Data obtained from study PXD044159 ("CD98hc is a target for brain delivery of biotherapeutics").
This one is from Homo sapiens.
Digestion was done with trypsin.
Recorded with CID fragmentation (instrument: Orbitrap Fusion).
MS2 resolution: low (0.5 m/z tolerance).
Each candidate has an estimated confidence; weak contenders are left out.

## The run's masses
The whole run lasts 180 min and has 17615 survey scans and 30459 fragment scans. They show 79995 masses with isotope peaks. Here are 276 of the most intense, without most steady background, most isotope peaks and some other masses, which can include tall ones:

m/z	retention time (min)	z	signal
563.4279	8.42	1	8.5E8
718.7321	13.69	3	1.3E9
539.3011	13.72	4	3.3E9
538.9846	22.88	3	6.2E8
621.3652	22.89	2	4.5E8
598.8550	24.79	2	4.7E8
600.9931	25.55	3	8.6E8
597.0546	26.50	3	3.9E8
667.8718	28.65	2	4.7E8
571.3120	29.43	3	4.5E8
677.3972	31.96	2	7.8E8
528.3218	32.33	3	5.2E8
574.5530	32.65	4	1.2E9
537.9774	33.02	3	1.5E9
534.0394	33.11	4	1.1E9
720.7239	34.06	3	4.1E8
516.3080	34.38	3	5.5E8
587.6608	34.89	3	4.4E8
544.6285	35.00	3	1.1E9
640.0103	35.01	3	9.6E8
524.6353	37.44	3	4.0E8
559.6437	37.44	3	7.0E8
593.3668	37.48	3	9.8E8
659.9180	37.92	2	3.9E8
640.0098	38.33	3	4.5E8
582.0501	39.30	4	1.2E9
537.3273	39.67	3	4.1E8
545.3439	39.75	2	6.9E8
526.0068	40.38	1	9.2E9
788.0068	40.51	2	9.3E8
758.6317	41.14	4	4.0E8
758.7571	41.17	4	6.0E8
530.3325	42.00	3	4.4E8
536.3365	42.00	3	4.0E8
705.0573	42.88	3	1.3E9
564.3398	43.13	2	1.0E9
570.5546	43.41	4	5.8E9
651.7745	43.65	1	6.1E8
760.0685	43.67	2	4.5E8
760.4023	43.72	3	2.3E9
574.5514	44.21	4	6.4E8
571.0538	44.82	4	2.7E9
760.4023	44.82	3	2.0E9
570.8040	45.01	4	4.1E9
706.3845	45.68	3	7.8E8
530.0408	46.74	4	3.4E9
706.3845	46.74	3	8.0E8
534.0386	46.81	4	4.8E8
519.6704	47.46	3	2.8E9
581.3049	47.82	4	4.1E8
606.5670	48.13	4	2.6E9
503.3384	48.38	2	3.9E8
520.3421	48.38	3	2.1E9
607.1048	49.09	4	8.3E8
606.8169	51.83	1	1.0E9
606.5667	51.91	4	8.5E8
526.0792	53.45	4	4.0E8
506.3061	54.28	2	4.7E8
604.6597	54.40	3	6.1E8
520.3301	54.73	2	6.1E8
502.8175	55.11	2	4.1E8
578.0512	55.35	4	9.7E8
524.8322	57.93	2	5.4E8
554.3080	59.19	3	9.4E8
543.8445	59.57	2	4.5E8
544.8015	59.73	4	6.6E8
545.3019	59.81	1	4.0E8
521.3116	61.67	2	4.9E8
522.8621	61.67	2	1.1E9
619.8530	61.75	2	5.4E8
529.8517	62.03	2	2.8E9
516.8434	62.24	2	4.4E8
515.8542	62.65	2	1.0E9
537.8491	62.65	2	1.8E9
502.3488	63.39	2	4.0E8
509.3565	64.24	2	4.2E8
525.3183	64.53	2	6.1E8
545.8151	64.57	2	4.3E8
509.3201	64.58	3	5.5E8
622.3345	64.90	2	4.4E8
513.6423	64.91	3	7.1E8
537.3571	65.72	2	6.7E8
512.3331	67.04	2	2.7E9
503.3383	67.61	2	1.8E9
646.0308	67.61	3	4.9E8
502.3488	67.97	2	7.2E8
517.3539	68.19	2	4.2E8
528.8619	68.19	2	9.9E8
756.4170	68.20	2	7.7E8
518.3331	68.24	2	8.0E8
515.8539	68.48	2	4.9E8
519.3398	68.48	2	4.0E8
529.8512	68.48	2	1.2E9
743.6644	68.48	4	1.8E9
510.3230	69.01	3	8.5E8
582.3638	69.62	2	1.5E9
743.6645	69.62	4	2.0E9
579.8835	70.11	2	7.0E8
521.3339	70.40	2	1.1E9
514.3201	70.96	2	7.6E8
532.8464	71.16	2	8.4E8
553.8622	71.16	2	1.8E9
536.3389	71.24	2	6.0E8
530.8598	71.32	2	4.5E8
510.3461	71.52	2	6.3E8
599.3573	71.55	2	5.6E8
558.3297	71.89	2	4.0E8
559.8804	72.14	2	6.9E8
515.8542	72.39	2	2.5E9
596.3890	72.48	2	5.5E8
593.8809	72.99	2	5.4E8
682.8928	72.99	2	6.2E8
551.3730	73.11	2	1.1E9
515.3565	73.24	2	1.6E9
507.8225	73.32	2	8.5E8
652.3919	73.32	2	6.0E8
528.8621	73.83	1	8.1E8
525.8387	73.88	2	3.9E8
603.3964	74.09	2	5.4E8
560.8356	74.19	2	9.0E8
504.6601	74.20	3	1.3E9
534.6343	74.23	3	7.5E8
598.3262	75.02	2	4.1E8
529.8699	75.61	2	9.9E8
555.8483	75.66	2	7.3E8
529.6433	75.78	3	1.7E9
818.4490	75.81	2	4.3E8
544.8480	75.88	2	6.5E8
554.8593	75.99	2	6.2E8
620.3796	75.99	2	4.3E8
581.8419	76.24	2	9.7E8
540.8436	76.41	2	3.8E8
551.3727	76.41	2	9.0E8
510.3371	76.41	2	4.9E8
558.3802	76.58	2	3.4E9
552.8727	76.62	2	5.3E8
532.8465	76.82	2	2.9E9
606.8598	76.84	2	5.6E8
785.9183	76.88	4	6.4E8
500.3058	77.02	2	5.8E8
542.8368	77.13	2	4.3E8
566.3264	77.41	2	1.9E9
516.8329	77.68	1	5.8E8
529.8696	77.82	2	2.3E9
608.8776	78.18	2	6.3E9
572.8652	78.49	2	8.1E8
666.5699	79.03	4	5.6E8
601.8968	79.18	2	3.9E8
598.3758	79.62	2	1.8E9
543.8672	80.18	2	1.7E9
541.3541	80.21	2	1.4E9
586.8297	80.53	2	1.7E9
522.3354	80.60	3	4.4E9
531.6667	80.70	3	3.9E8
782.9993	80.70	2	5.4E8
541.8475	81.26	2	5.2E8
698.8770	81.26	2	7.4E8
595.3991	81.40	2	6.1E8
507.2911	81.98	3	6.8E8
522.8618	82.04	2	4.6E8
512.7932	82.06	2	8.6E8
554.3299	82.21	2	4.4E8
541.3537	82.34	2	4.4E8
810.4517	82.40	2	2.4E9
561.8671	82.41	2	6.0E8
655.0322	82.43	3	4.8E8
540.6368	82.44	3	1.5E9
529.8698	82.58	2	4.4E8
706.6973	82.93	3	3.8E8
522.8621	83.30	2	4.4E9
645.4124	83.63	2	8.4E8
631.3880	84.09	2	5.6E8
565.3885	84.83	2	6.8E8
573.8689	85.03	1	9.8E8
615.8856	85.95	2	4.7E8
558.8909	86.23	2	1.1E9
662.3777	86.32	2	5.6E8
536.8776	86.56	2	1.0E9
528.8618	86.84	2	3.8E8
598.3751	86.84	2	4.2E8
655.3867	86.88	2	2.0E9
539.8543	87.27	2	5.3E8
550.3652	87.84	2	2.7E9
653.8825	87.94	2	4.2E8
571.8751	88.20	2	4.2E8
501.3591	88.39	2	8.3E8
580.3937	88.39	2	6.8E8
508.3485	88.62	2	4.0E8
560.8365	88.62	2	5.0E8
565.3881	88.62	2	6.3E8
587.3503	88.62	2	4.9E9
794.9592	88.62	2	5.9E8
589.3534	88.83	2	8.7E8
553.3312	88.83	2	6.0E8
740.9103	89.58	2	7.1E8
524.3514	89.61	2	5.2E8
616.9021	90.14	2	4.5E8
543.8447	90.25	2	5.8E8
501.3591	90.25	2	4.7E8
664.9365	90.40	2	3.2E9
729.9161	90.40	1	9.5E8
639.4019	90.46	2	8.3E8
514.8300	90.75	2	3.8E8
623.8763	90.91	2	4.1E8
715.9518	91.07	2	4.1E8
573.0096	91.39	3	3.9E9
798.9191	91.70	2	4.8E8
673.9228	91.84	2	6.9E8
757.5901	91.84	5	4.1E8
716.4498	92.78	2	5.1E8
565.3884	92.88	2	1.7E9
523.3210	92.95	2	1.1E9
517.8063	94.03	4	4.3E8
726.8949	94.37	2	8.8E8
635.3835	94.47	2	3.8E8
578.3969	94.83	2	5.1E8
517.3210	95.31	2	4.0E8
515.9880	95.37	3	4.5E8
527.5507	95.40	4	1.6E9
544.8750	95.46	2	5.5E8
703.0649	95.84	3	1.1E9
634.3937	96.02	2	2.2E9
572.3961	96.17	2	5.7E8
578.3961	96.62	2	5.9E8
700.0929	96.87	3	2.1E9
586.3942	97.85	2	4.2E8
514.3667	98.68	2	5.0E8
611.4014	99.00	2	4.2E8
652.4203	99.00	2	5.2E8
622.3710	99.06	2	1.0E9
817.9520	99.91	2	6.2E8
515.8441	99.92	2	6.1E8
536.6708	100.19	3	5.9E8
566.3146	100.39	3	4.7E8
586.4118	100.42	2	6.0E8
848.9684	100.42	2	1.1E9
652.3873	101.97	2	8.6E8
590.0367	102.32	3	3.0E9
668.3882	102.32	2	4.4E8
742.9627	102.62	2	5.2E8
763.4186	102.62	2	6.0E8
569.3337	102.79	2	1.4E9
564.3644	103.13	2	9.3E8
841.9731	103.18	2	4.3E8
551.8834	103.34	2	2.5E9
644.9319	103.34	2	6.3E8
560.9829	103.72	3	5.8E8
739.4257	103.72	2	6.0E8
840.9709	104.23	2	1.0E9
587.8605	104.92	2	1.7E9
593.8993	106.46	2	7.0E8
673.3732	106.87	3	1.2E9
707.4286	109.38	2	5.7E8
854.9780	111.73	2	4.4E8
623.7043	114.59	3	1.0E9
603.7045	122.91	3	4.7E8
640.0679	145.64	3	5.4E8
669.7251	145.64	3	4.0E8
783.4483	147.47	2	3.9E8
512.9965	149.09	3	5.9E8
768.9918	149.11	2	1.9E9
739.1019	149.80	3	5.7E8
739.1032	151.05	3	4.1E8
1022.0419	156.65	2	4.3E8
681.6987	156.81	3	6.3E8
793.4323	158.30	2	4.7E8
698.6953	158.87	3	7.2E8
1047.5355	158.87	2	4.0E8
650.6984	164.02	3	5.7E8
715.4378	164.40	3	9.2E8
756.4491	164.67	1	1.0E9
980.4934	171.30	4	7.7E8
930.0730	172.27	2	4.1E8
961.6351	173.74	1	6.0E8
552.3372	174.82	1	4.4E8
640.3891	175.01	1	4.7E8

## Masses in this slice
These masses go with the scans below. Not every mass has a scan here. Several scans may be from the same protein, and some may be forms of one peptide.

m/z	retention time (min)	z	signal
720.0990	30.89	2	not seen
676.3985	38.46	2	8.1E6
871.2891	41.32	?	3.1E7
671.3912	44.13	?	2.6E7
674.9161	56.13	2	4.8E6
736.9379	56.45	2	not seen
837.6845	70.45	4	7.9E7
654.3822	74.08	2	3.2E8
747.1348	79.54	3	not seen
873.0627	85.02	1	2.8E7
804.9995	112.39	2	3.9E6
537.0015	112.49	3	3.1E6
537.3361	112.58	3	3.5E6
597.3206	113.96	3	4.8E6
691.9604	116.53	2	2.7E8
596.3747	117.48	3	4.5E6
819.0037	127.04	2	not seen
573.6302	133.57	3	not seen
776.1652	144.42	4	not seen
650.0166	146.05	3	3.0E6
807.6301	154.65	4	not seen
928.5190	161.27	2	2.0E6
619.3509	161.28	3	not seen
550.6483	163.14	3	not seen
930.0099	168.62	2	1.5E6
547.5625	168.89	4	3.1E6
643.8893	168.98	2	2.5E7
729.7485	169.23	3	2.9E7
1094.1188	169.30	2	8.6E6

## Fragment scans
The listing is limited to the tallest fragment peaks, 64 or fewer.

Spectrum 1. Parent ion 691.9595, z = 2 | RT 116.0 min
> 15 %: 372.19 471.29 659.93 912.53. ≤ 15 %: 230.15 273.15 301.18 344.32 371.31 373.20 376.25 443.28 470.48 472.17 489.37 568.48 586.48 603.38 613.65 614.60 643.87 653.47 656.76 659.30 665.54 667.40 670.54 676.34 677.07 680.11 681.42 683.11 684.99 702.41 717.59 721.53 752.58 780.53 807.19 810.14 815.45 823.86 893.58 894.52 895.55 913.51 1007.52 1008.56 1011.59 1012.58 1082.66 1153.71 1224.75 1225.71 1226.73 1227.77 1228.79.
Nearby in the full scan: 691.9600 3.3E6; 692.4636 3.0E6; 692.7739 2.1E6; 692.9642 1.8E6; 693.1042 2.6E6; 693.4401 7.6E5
Annotation:
ion	m/z
y1	376.25
y2	489.37
y3	603.38
y4	702.41
y5	815.45
y6	912.53
y7	1011.59
y8	1082.66
b1	301.18
b2	372.19
b3	471.29
b5	681.42
b6	780.53
b7	894.52
b8	1007.52
a1	273.15
a2	344.32
a3	443.28
p-H2O^2	683.11
b2 iso1	373.20
b3 iso1	472.17
y6 iso1	913.51
b8 iso1	1008.56
y7 iso1	1012.58
Plausible peptides: {"(tmt)-AAVPIVNLK(tmt)": "secure, 99%"}
Protein: Collagen alpha-1(XVIII) chain (COL18A1, P39060)

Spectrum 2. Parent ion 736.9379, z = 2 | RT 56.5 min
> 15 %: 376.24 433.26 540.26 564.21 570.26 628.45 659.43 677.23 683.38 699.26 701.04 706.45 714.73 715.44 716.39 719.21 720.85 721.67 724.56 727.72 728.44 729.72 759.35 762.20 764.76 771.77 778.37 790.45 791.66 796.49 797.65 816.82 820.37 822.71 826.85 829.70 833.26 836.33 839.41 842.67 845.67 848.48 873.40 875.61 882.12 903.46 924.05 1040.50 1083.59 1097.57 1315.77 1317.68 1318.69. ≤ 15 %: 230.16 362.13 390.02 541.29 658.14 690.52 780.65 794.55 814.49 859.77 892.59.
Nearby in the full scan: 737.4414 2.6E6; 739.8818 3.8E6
Annotation:
ion	m/z
y1	376.24
y2	433.26
y3	570.26
y4	683.38
y5	796.49
y8	1083.59
b1	390.02
b3	564.21
b4	677.23
b5	790.45
b6	903.46
b7	1040.50
b8	1097.57
a1	362.13
p-H2O^2	727.72
y5 iso1	797.65
Plausible peptides: {"(tmt)-C(cam)SSILLHGK(tmt)": "secure, 99%"}
Protein: Sodium/potassium-transporting ATPase subunit alpha-1 (ATP1A1, P05023)

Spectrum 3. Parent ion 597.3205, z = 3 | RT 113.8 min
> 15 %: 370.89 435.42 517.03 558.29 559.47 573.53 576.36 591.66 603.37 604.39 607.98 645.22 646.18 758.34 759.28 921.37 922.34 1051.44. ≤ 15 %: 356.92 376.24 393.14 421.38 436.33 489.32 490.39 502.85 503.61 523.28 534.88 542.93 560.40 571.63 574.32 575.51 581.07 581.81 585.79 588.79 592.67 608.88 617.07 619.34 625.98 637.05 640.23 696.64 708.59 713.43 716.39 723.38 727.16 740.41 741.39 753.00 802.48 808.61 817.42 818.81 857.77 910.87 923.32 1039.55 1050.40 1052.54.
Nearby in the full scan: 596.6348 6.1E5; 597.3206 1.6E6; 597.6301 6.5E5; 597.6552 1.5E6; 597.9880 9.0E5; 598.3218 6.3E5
Annotation:
ion	m/z
y4	558.29
y5	645.22
y6	758.34
y7	921.37
y8	1050.40
b2	490.39
b3	603.37
b4	740.41
b4^2	370.89
b5^2	435.42
b6^2	517.03
b7^2	573.53
b8^2	617.07
b8-H2O^2	607.98
p-H2O^3	591.66
b3 iso1	604.39
y5 iso1	646.18
Plausible peptides: {"(tmt)-LFIHEYISGYYR": "secure, 99%"}
Protein: Broad substrate specificity ATP-binding cassette transporter ABCG2 (ABCG2, Q9UNQ0)

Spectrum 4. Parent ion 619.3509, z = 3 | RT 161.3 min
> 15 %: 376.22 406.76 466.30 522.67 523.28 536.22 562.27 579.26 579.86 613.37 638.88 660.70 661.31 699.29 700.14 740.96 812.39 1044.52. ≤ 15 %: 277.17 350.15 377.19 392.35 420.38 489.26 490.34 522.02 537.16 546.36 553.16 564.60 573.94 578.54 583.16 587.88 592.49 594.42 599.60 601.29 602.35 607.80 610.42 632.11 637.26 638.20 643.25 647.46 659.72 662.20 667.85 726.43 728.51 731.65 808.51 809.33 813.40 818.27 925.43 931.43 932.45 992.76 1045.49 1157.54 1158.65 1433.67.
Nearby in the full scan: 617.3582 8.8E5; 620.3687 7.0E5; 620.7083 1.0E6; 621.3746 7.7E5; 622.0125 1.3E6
Annotation:
ion	m/z
y1	376.22
y2	536.22
y3	699.29
y3^2	350.15
y4	812.39
y4^2	406.76
y5	925.43
b1	377.19
b5	818.27
b6	931.43
b6^2	466.30
b7	1044.52
b7^2	522.67
b8	1157.54
b8^2	579.26
b9^2	660.70
b10^2	740.96
p-H2O^3	613.37
y2 iso1	537.16
y3 iso1	700.14
y4 iso1	813.40
b6 iso1	932.45
b7 iso1	1045.49
b8 iso1	1158.65
Plausible peptides: {"(tmt)-FNPTELIIYC(cam)K(tmt)": "secure, 99%"}
Protein: Myotubularin-related protein 10 (MTMR10, Q9NXD2)

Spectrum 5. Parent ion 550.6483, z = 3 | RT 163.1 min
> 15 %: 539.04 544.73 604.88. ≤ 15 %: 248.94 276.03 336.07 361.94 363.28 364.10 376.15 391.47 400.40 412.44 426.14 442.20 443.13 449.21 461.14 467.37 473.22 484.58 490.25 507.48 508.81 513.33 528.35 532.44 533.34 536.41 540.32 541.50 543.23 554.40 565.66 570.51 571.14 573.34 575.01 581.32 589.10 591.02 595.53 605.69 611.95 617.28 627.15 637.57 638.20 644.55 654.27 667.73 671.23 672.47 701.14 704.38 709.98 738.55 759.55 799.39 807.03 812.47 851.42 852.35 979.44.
Annotation:
ion	m/z
y4	442.20
y5	543.23
y6	671.23
y6^2	336.07
y7	799.39
b4	704.38
b5	851.42
b6^2	490.25
b7^2	554.40
b8^2	604.88
b10^2	709.98
b3-H2O	573.34
p-H2O^3	544.73
y4 iso1	443.13
b5 iso1	852.35
Plausible peptides: {"(tmt)-FVDIFQQTPLGR": "secure, 99%"}
Protein: E3 ubiquitin-protein ligase RNF213 (RNF213, Q63HN8)

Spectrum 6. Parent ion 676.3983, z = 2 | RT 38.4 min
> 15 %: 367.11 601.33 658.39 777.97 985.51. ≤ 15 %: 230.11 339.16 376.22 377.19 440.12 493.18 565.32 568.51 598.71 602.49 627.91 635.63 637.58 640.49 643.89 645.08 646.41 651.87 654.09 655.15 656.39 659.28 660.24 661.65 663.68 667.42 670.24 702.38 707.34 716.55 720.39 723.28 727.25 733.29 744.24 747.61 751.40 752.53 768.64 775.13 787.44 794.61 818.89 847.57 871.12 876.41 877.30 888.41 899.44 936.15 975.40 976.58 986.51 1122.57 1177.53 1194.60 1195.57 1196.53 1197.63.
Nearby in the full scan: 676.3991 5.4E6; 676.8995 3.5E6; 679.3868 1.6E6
Annotation:
ion	m/z
y1	376.22
y3	601.33
y4	787.44
y5	888.41
y6	985.51
b1	367.11
b3	565.32
b4	751.40
b6	976.58
b4-H2O	733.29
a1	339.16
p-H2O^2	667.42
y3 iso1	602.49
b4 iso1	752.53
y6 iso1	986.51
Plausible peptides: {"(tmt)-HPTWPQK(tmt)": "probable, 90%"}
Protein: Collagen alpha-1(XVIII) chain (COL18A1, P39060)

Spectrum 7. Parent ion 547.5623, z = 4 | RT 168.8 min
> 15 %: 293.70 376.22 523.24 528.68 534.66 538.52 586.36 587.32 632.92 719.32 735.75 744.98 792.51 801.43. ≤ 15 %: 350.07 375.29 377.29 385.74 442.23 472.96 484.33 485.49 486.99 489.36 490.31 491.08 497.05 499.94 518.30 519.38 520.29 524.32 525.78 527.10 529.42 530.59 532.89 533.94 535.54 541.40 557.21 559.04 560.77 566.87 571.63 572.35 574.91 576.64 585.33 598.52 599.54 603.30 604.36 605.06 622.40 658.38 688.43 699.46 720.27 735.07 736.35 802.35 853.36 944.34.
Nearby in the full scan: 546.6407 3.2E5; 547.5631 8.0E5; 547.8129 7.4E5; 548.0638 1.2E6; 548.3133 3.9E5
Annotation:
ion	m/z
y1	376.22
y2	489.36
y3	586.36
y3^2	293.70
y4	699.46
y6^2	486.99
y8^2	571.63
y9^2	622.40
y11^2	735.07
y12^2	792.51
b3	604.36
b4	719.32
b6	944.34
b7^2	523.24
b11^2	744.98
b12^2	801.43
b11-H2O^2	735.75
y1 iso1	377.29
y3 iso1	587.32
b4 iso1	720.27
Plausible peptides: {"(tmt)-C(cam)ITDPQTGLC(cam)LLPLK(tmt)": "secure, 99%"}
Protein: Plectin (PLEC, Q15149)

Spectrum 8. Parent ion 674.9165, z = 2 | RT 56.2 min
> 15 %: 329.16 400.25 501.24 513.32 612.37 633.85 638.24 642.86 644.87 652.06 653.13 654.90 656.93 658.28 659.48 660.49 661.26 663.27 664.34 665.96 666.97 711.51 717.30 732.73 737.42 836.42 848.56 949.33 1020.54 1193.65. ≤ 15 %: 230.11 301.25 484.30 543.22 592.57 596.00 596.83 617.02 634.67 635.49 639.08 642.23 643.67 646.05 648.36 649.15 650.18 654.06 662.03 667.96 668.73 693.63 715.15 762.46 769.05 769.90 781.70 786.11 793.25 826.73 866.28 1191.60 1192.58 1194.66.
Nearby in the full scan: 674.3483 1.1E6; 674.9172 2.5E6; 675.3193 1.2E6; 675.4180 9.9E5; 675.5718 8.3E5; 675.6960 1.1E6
Annotation:
ion	m/z
y5	501.24
y6	638.24
y7	737.42
y8	836.42
y10	1020.54
b1	329.16
b2	400.25
b3	513.32
b4	612.37
b5	711.51
b6	848.56
y5-NH3	484.30
b9-H2O^2	543.22
a1	301.25
p-H2O^2	665.96
y6 iso1	639.08
Plausible peptides: {"(tmt)-VALVVHPGTAR": "secure, 99%"}
Protein: Syntaxin-4 (STX4, Q12846)

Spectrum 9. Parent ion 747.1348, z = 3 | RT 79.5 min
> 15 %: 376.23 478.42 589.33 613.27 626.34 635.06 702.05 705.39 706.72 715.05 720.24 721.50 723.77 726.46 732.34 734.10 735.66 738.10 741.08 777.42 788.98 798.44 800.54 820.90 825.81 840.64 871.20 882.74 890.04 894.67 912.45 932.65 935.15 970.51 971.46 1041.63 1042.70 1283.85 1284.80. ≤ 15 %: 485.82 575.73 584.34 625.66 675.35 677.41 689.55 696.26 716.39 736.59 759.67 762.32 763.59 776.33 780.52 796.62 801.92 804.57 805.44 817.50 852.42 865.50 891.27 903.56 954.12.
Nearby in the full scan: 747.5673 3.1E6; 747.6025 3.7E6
Annotation:
ion	m/z
y1	376.23
y3	589.33
y5	759.67
b3	840.64
b4^2	478.42
b7^2	635.06
b9^2	741.08
b13^2	932.65
b9-H2O^2 or b9-NH3^2	732.34
Plausible peptides: {"(tmt)-RK(tmt)PDIVTPN(deam)GLNVK(tmt)": "favoured, 75%", "(tmt)-RK(tmt)PDIVTPNGLNVK(tmt) as its M+1 isotope": "outside chance, 10%", "anything else": "outside chance, 15%"}
The extra dalton could be deamidation or an isotope peak.
Protein: Glycogen [starch] synthase, muscle (GYS1, P13807)

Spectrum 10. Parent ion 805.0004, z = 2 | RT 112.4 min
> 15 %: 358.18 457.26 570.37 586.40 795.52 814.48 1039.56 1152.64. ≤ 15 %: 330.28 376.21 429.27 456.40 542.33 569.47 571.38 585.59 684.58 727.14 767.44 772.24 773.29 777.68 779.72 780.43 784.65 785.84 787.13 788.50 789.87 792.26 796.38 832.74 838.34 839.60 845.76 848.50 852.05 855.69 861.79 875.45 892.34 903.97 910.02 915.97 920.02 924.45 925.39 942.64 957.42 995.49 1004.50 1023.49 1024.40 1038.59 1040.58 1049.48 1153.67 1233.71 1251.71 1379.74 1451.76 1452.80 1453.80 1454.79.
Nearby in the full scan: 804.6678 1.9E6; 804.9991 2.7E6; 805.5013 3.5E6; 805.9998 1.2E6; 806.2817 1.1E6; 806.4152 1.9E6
Annotation:
ion	m/z
y1	376.21
y3	586.40
y5	814.48
y6	942.64
y7	1039.56
y8	1152.64
y9	1251.71
b1	358.18
b2	457.26
b3	570.37
b5	795.52
b7	1023.49
b9	1233.71
b6-NH3	875.45
a1	330.28
a2	429.27
a3	542.33
a5	767.44
b3 iso1	571.38
b5 iso1	796.38
b7 iso1	1024.40
y7 iso1	1040.58
y8 iso1	1153.67
Plausible peptides: {"(tmt)-QVLPQPMPIK(tmt)": "secure, 99%"}
Protein: Rabphilin-3A (RPH3A, Q9Y2J0)

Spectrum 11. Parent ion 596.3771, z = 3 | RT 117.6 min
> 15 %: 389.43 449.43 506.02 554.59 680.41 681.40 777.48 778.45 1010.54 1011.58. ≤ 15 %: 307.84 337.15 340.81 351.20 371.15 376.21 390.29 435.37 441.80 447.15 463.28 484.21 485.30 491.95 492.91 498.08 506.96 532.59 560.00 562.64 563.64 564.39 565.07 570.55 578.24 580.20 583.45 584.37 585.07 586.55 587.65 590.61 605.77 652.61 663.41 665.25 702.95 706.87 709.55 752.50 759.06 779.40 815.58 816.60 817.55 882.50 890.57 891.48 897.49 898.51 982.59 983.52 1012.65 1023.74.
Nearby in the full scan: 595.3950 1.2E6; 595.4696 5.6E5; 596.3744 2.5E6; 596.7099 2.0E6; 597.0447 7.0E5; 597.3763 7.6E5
Annotation:
ion	m/z
y3	371.15
y4	484.21
y5	583.45
y6	680.41
y6^2	340.81
y7	777.48
y7^2	389.43
y8	890.57
y11^2	587.65
b6	897.49
b6^2	449.43
b7	1010.54
b7^2	506.02
b8^2	554.59
y6-NH3	663.41
p-H2O^3	590.61
Plausible peptides: {"(tmt)-RVESPVLPPVLVPR": "secure, 99%"}
Protein: Mothers against decapentaplegic homolog 5 (SMAD5, Q99717) (or a close relative)

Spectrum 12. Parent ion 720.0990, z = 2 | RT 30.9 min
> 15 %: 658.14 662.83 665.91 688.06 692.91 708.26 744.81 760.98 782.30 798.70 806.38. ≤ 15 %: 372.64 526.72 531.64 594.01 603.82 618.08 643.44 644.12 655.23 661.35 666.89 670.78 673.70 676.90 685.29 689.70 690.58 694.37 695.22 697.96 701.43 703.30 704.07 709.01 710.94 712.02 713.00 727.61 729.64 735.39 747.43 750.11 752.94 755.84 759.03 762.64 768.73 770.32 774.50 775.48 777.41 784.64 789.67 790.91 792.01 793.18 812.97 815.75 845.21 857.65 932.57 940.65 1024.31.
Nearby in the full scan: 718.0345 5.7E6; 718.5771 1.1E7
Annotation: none
Plausible peptides: no reliable match

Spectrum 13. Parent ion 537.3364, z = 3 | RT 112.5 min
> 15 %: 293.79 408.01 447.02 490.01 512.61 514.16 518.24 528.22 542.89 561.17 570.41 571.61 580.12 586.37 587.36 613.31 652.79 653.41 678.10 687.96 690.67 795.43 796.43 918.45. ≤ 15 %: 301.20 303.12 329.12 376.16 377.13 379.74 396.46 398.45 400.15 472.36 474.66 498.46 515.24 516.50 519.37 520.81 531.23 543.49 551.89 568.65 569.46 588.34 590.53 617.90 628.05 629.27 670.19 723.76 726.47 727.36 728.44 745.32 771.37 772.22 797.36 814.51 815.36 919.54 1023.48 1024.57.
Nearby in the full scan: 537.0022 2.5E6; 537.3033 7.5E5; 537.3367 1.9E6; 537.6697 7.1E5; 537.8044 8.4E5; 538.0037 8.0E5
Annotation:
ion	m/z
y1	376.16
y3	586.37
y3^2	293.79
y5	814.51
y5^2	408.01
y7^2	520.81
b3	570.41
b5	795.43
b5^2	398.45
b6^2	447.02
b7	1023.48
b7^2	512.61
b8^2	561.17
p-H2O^3	531.23
b5 iso1	796.43
Plausible peptides: {"(tmt)-QVLPQPMPIK(tmt) as its M+1 isotope": "uncertain, 40%", "anything else": "uncertain, 60%"}
Protein: Rabphilin-3A (RPH3A, Q9Y2J0), if the peptide is right

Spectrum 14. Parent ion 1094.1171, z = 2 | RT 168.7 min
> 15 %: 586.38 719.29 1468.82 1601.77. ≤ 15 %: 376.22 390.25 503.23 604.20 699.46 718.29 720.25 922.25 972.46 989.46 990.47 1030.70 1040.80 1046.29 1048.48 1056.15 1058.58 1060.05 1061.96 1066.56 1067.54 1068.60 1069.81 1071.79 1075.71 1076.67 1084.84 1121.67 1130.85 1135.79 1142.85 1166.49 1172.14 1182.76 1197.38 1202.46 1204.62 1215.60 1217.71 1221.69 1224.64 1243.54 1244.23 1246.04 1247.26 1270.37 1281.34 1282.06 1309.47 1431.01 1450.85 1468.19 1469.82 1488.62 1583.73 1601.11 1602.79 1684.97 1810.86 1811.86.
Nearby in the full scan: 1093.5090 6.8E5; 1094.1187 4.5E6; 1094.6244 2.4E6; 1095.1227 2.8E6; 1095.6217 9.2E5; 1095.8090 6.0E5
Same neutral mass as scan 7, at another charge and at about the same time. Recurring here: scan 7's b3, b4, y1, y3 and y4.
Annotation:
ion	m/z
y1	376.22
y3	586.38
y4	699.46
y6	972.46
y11	1468.82
y13	1684.97
b1	390.25
b2	503.23
b3	604.20
b4	719.29
b9	1215.60
b11	1488.62
b12	1601.77
b14	1811.86
y7-NH3	1068.60
y11-H2O	1450.85
b12-H2O	1583.73
b4 iso1	720.25
y11 iso1	1469.82
b12 iso1	1602.79
Plausible peptides: {"(tmt)-C(cam)ITDPQTGLC(cam)LLPLK(tmt)": "secure, 99%"}
Protein: Plectin (PLEC, Q15149)

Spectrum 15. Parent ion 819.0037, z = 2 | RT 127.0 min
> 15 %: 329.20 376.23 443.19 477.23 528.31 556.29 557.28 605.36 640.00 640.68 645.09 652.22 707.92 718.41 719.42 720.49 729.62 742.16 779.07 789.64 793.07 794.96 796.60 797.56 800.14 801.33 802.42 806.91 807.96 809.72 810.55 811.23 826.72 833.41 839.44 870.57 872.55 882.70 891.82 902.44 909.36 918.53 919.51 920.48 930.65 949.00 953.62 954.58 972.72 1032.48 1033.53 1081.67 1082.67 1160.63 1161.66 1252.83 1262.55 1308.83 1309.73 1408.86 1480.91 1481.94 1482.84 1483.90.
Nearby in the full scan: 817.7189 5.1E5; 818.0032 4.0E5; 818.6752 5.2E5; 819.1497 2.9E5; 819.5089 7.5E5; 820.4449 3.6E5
Annotation:
ion	m/z
y1	376.23
y2	477.23
y3	605.36
y4	718.41
y6	918.53
y7	1081.67
y10	1308.83
b1	329.20
b3	443.19
b4	556.29
b5	719.42
b7	919.51
b8	1032.48
b9	1160.63
a4	528.31
b5 iso1	720.49
b7 iso1	920.48
Plausible peptides: {"(tmt)-VGGIYTVLQTK(tmt)": "probable, 90%", "(tmt)-VGGIYTVIQTK(tmt)": "outside chance, 5%"}
I/L variants: identical fragment masses.
Protein: Glycogen [starch] synthase, muscle (GYS1, P13807) (or a close relative)

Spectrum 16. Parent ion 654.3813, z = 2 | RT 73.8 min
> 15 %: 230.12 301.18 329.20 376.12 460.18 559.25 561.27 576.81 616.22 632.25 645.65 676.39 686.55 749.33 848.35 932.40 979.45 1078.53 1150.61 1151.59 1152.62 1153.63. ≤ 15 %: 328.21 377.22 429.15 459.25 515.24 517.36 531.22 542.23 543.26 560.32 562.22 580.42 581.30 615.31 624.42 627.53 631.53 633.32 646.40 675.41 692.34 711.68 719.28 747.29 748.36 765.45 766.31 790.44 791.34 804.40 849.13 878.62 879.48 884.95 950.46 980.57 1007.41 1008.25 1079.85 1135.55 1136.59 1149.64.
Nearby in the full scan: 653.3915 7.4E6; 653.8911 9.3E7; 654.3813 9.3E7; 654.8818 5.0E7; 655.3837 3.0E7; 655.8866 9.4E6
Annotation:
ion	m/z
y1	376.12
y5	848.35
y6	979.45
b1	329.20
b2	460.18
b6	932.40
a1	301.18
a4	719.28
b3 or y3	561.27
b4 or y4	747.29
p-H2O^2	645.65
y1 iso1	377.22
y6 iso1	980.57
Plausible peptides: {"(tmt)-VMTWQGK(tmt)": "probable, 85%", "anything else": "outside chance, 15%"}
Protein: Protein zyg-11 homolog A (ZYG11A, Q6WRX3)

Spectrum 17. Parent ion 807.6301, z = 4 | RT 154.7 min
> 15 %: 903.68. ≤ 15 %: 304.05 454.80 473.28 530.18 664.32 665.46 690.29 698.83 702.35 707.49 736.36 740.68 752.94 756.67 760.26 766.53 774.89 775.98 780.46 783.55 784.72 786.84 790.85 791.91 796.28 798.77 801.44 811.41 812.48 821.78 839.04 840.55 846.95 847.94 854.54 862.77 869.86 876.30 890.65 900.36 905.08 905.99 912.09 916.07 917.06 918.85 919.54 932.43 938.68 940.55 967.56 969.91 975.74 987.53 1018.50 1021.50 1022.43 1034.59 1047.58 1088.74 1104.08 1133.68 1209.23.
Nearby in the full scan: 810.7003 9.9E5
Annotation:
ion	m/z
y4	530.18
y5	690.29
y7	932.43
y15^2	967.56
y16^2	1047.58
y17^2	1104.08
y19^2	1209.23
b4	664.32
b5	811.41
b7	1021.50
b4 iso1	665.46
b5 iso1	812.48
Plausible peptides: {"(tmt)-YSIAFPLLC(cam)THFMSC(cam)THELC(cam)PEER": "secure, 99%"}
Protein: Nck-associated protein 1 (NCKAP1, Q9Y2A7)

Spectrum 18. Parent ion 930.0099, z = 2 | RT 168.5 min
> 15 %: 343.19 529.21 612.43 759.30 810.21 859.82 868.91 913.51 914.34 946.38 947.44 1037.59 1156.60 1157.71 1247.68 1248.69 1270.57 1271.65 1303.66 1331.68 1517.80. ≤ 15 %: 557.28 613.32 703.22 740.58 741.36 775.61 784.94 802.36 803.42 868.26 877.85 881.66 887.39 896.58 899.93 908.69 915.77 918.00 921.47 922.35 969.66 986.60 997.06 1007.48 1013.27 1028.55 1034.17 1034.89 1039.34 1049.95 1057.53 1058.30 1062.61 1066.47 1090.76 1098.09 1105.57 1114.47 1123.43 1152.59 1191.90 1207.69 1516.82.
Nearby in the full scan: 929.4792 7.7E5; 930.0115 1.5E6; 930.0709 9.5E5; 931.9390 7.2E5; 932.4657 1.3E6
Annotation:
ion	m/z
y7	703.22
y9	913.51
y11	1057.53
b5	802.36
b7	946.38
b9	1156.60
b10	1270.57
y9 iso1	914.34
b9 iso1	1157.71
Plausible peptides: {"(tmt)-VLTQMGSPLNPISSVS": "probable, 90%"}
Protein: Mothers against decapentaplegic homolog 5 (SMAD5, Q99717)

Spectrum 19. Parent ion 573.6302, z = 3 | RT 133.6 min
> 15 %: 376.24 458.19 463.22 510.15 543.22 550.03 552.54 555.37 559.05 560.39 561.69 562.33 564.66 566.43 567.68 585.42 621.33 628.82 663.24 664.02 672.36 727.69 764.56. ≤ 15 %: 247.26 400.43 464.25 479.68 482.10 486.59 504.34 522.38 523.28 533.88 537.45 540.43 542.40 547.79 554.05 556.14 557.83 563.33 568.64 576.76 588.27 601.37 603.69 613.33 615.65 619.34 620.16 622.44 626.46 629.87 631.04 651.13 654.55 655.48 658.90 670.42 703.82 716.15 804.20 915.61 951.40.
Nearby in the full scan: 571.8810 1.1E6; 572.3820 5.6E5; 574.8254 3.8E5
Annotation:
ion	m/z
y1	376.24
y2	463.22
y4	621.33
y6	915.61
y6^2	458.19
y7^2	522.38
y8^2	615.65
y9^2	664.02
b6	804.20
b7	951.40
b9^2	585.42
b10^2	628.82
b11^2	672.36
b8^2 or y3	550.03
p-H2O^3	567.68
y2 iso1	464.25
y4 iso1	622.44
Plausible peptides: {"TYQPWQFFASSK(tmt)": "secure, 99%"}
Protein: Laminin subunit alpha-5 (LAMA5, O15230)

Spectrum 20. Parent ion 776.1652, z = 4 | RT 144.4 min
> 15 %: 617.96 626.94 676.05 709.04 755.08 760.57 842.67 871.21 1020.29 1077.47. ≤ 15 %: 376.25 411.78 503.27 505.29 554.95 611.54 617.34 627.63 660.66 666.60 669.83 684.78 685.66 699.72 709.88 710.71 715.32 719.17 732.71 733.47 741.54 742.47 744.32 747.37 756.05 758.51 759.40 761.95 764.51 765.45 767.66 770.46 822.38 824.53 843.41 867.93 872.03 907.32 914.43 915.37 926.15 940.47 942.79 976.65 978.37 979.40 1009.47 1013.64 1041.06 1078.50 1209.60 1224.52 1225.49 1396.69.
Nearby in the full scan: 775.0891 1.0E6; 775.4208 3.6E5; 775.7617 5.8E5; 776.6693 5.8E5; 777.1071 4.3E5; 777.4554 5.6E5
Annotation:
ion	m/z
y5	503.27
y9	978.37
y10	1077.47
y11	1224.52
y14^2	767.66
b9^2	554.95
b10^2	611.54
b12^2	741.54
b14^2	842.67
b15^2	871.21
b16^3	626.94
b17^3	676.05
b18^3	709.04
b19^3 or b12-H2O^2	732.71
y9 iso1	979.40
y10 iso1	1078.50
Plausible peptides: {"(tmt)-LRPGSPSLALFLSN(deam)GHFVAQM(ox)EGLGTR": "probable, 95%"}
Protein: Laminin subunit alpha-5 (LAMA5, O15230)

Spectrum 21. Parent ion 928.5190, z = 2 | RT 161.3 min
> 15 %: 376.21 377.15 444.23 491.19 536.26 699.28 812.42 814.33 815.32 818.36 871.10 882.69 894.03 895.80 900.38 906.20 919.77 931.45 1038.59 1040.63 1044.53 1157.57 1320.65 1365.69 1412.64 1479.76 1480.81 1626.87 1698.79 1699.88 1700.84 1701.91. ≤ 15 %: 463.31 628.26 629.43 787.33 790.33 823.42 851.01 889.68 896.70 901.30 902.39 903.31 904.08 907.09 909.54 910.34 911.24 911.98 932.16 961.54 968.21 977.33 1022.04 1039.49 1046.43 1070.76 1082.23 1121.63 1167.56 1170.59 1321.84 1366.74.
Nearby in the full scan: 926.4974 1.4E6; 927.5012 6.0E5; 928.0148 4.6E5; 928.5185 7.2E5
Same neutral mass as scan 4, at another charge and at about the same time. The peaks in common include scan 4's b5, b6, b7, b8, y1, y2, y3 and y4.
Annotation:
ion	m/z
y1	376.21
y2	536.26
y3	699.28
y4	812.42
y6	1038.59
y7	1167.56
y9	1365.69
y10	1479.76
b1	377.15
b2	491.19
b5	818.36
b6	931.45
b7	1044.53
b8	1157.57
b9	1320.65
a5	790.33
a2 or y5^2	463.31
p-H2O^2	919.77
y6 iso1	1039.49
b9 iso1	1321.84
y9 iso1	1366.74
Plausible peptides: {"(tmt)-FNPTELIIYC(cam)K(tmt)": "secure, 99%"}
Protein: Myotubularin-related protein 10 (MTMR10, Q9NXD2)

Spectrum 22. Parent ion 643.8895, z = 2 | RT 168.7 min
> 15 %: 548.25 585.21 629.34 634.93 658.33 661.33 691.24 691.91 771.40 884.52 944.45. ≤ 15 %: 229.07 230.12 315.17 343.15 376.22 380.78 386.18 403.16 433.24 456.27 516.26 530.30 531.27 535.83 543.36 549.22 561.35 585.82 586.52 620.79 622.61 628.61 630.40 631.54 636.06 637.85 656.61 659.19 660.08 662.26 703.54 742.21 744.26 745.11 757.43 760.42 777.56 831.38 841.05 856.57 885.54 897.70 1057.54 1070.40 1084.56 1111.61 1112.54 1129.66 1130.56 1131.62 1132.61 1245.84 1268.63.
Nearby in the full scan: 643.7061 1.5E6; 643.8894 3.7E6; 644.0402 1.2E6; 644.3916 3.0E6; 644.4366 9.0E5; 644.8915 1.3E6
Annotation:
ion	m/z
y3	403.16
y4	516.26
y5	629.34
y6	744.26
y7	831.38
y8	944.45
b1	343.15
b2	456.27
b3	543.36
b4	658.33
b5	771.40
b6	884.52
b8	1112.54
y3-NH3	386.18
a6	856.57
a8	1084.56
p-H2O^2	634.93
b4 iso1	659.19
b6 iso1	885.54
Plausible peptides: {"(tmt)-LLSDLLPMR": "secure, 99%"}
Protein: Broad substrate specificity ATP-binding cassette transporter ABCG2 (ABCG2, Q9UNQ0)

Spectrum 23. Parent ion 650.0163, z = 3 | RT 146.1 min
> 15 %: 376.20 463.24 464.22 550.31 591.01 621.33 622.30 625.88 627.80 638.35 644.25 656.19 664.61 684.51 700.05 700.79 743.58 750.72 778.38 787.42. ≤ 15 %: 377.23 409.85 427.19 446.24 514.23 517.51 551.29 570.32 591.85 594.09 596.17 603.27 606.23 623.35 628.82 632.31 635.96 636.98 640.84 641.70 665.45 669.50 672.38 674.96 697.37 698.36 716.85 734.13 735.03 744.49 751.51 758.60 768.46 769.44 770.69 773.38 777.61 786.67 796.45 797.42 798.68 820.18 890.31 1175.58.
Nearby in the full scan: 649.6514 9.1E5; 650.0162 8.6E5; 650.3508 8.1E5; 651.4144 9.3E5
Compared with scan 19, this peptide measures about 229.16 Da heavier. The peaks in common include that scan's y1, y2 and y4. Moved by the same mass, divided by the ion's charge: that scan's b9^2 to 700.05, b10^2 to 743.58.
Annotation:
ion	m/z
y1	376.20
y2	463.24
y3	550.31
y4	621.33
y5	768.46
b3	622.30
b7^2	591.01
b8^2	664.61
b9^2	700.05
b10^2	743.58
y2-NH3	446.24
y4-H2O	603.27
p-H2O^3	644.25
y1 iso1	377.23
y3 iso1	551.29
b3 iso1	623.35
Plausible peptides: {"(tmt)-TYQPWQFFASSK(tmt)": "secure, 99%"}
Protein: Laminin subunit alpha-5 (LAMA5, O15230)

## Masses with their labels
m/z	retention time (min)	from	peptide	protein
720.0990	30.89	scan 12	unknown	-
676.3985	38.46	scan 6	(tmt)-HPTWPQK(tmt)	COL18A1
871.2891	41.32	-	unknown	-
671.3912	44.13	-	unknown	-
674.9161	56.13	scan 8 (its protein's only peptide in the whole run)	(tmt)-VALVVHPGTAR	STX4 (rests on one peptide)
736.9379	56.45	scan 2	(tmt)-C(cam)SSILLHGK(tmt)	ATP1A1
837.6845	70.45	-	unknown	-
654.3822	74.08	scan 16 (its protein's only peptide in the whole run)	(tmt)-VMTWQGK(tmt)	ZYG11A (rests on one peptide)
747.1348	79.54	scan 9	(tmt)-RK(tmt)PDIVTPN(deam)GLNVK(tmt) (uncertain)	GYS1
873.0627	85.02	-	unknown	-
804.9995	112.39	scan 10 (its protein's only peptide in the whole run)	(tmt)-QVLPQPMPIK(tmt)	RPH3A (rests on one peptide)
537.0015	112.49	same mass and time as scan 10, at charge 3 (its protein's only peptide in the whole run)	(tmt)-QVLPQPMPIK(tmt)	RPH3A (rests on one peptide)
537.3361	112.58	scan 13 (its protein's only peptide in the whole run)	(tmt)-QVLPQPMPIK(tmt) as its M+1 isotope (only a guess)	RPH3A, if the peptide is right (rests on one peptide)
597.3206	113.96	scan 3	(tmt)-LFIHEYISGYYR	ABCG2
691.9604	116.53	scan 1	(tmt)-AAVPIVNLK(tmt)	COL18A1
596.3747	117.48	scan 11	(tmt)-RVESPVLPPVLVPR	SMAD5 (or a close relative)
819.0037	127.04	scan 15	(tmt)-VGGIYTVLQTK(tmt)	GYS1 (or a close relative)
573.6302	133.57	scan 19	TYQPWQFFASSK(tmt)	LAMA5
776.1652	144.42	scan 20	(tmt)-LRPGSPSLALFLSN(deam)GHFVAQM(ox)EGLGTR	LAMA5
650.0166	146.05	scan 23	(tmt)-TYQPWQFFASSK(tmt)	LAMA5
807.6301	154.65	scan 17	(tmt)-YSIAFPLLC(cam)THFMSC(cam)THELC(cam)PEER	NCKAP1
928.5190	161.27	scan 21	(tmt)-FNPTELIIYC(cam)K(tmt)	MTMR10
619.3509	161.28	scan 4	(tmt)-FNPTELIIYC(cam)K(tmt)	MTMR10
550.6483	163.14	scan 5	(tmt)-FVDIFQQTPLGR	RNF213
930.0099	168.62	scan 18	(tmt)-VLTQMGSPLNPISSVS	SMAD5
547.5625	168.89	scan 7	(tmt)-C(cam)ITDPQTGLC(cam)LLPLK(tmt)	PLEC
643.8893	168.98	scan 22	(tmt)-LLSDLLPMR	ABCG2
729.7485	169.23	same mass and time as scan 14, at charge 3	(tmt)-C(cam)ITDPQTGLC(cam)LLPLK(tmt)	PLEC
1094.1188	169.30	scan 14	(tmt)-C(cam)ITDPQTGLC(cam)LLPLK(tmt)	PLEC

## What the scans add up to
- Scans 1 and 6: 2 peptides of Collagen alpha-1(XVIII) chain (COL18A1, P39060). These scans cover residues 1638-1646 and 1682-1688 of its 1754 residues.
- Scans 3 and 22: 2 peptides of Broad substrate specificity ATP-binding cassette transporter ABCG2 (ABCG2, Q9UNQ0). These scans cover residues 454-465 and 474-482 of its 655 residues.
- Scans 9 and 15: 2 peptides of Glycogen [starch] synthase, muscle (GYS1, P13807). These scans cover residues 40-50 and 272-285 of its 737 residues. 1 of the peptides could also come from a close relative.
- Scans 11 and 18: 2 peptides of Mothers against decapentaplegic homolog 5 (SMAD5, Q99717). These scans cover residues 130-143 and 450-465 of its 465 residues. 1 of the peptides could also come from a close relative.
- Scans 19, 20 and 23: 2 peptides of Laminin subunit alpha-5 (LAMA5, O15230). These scans cover residues 181-192 and 3385-3411 of its 3695 residues.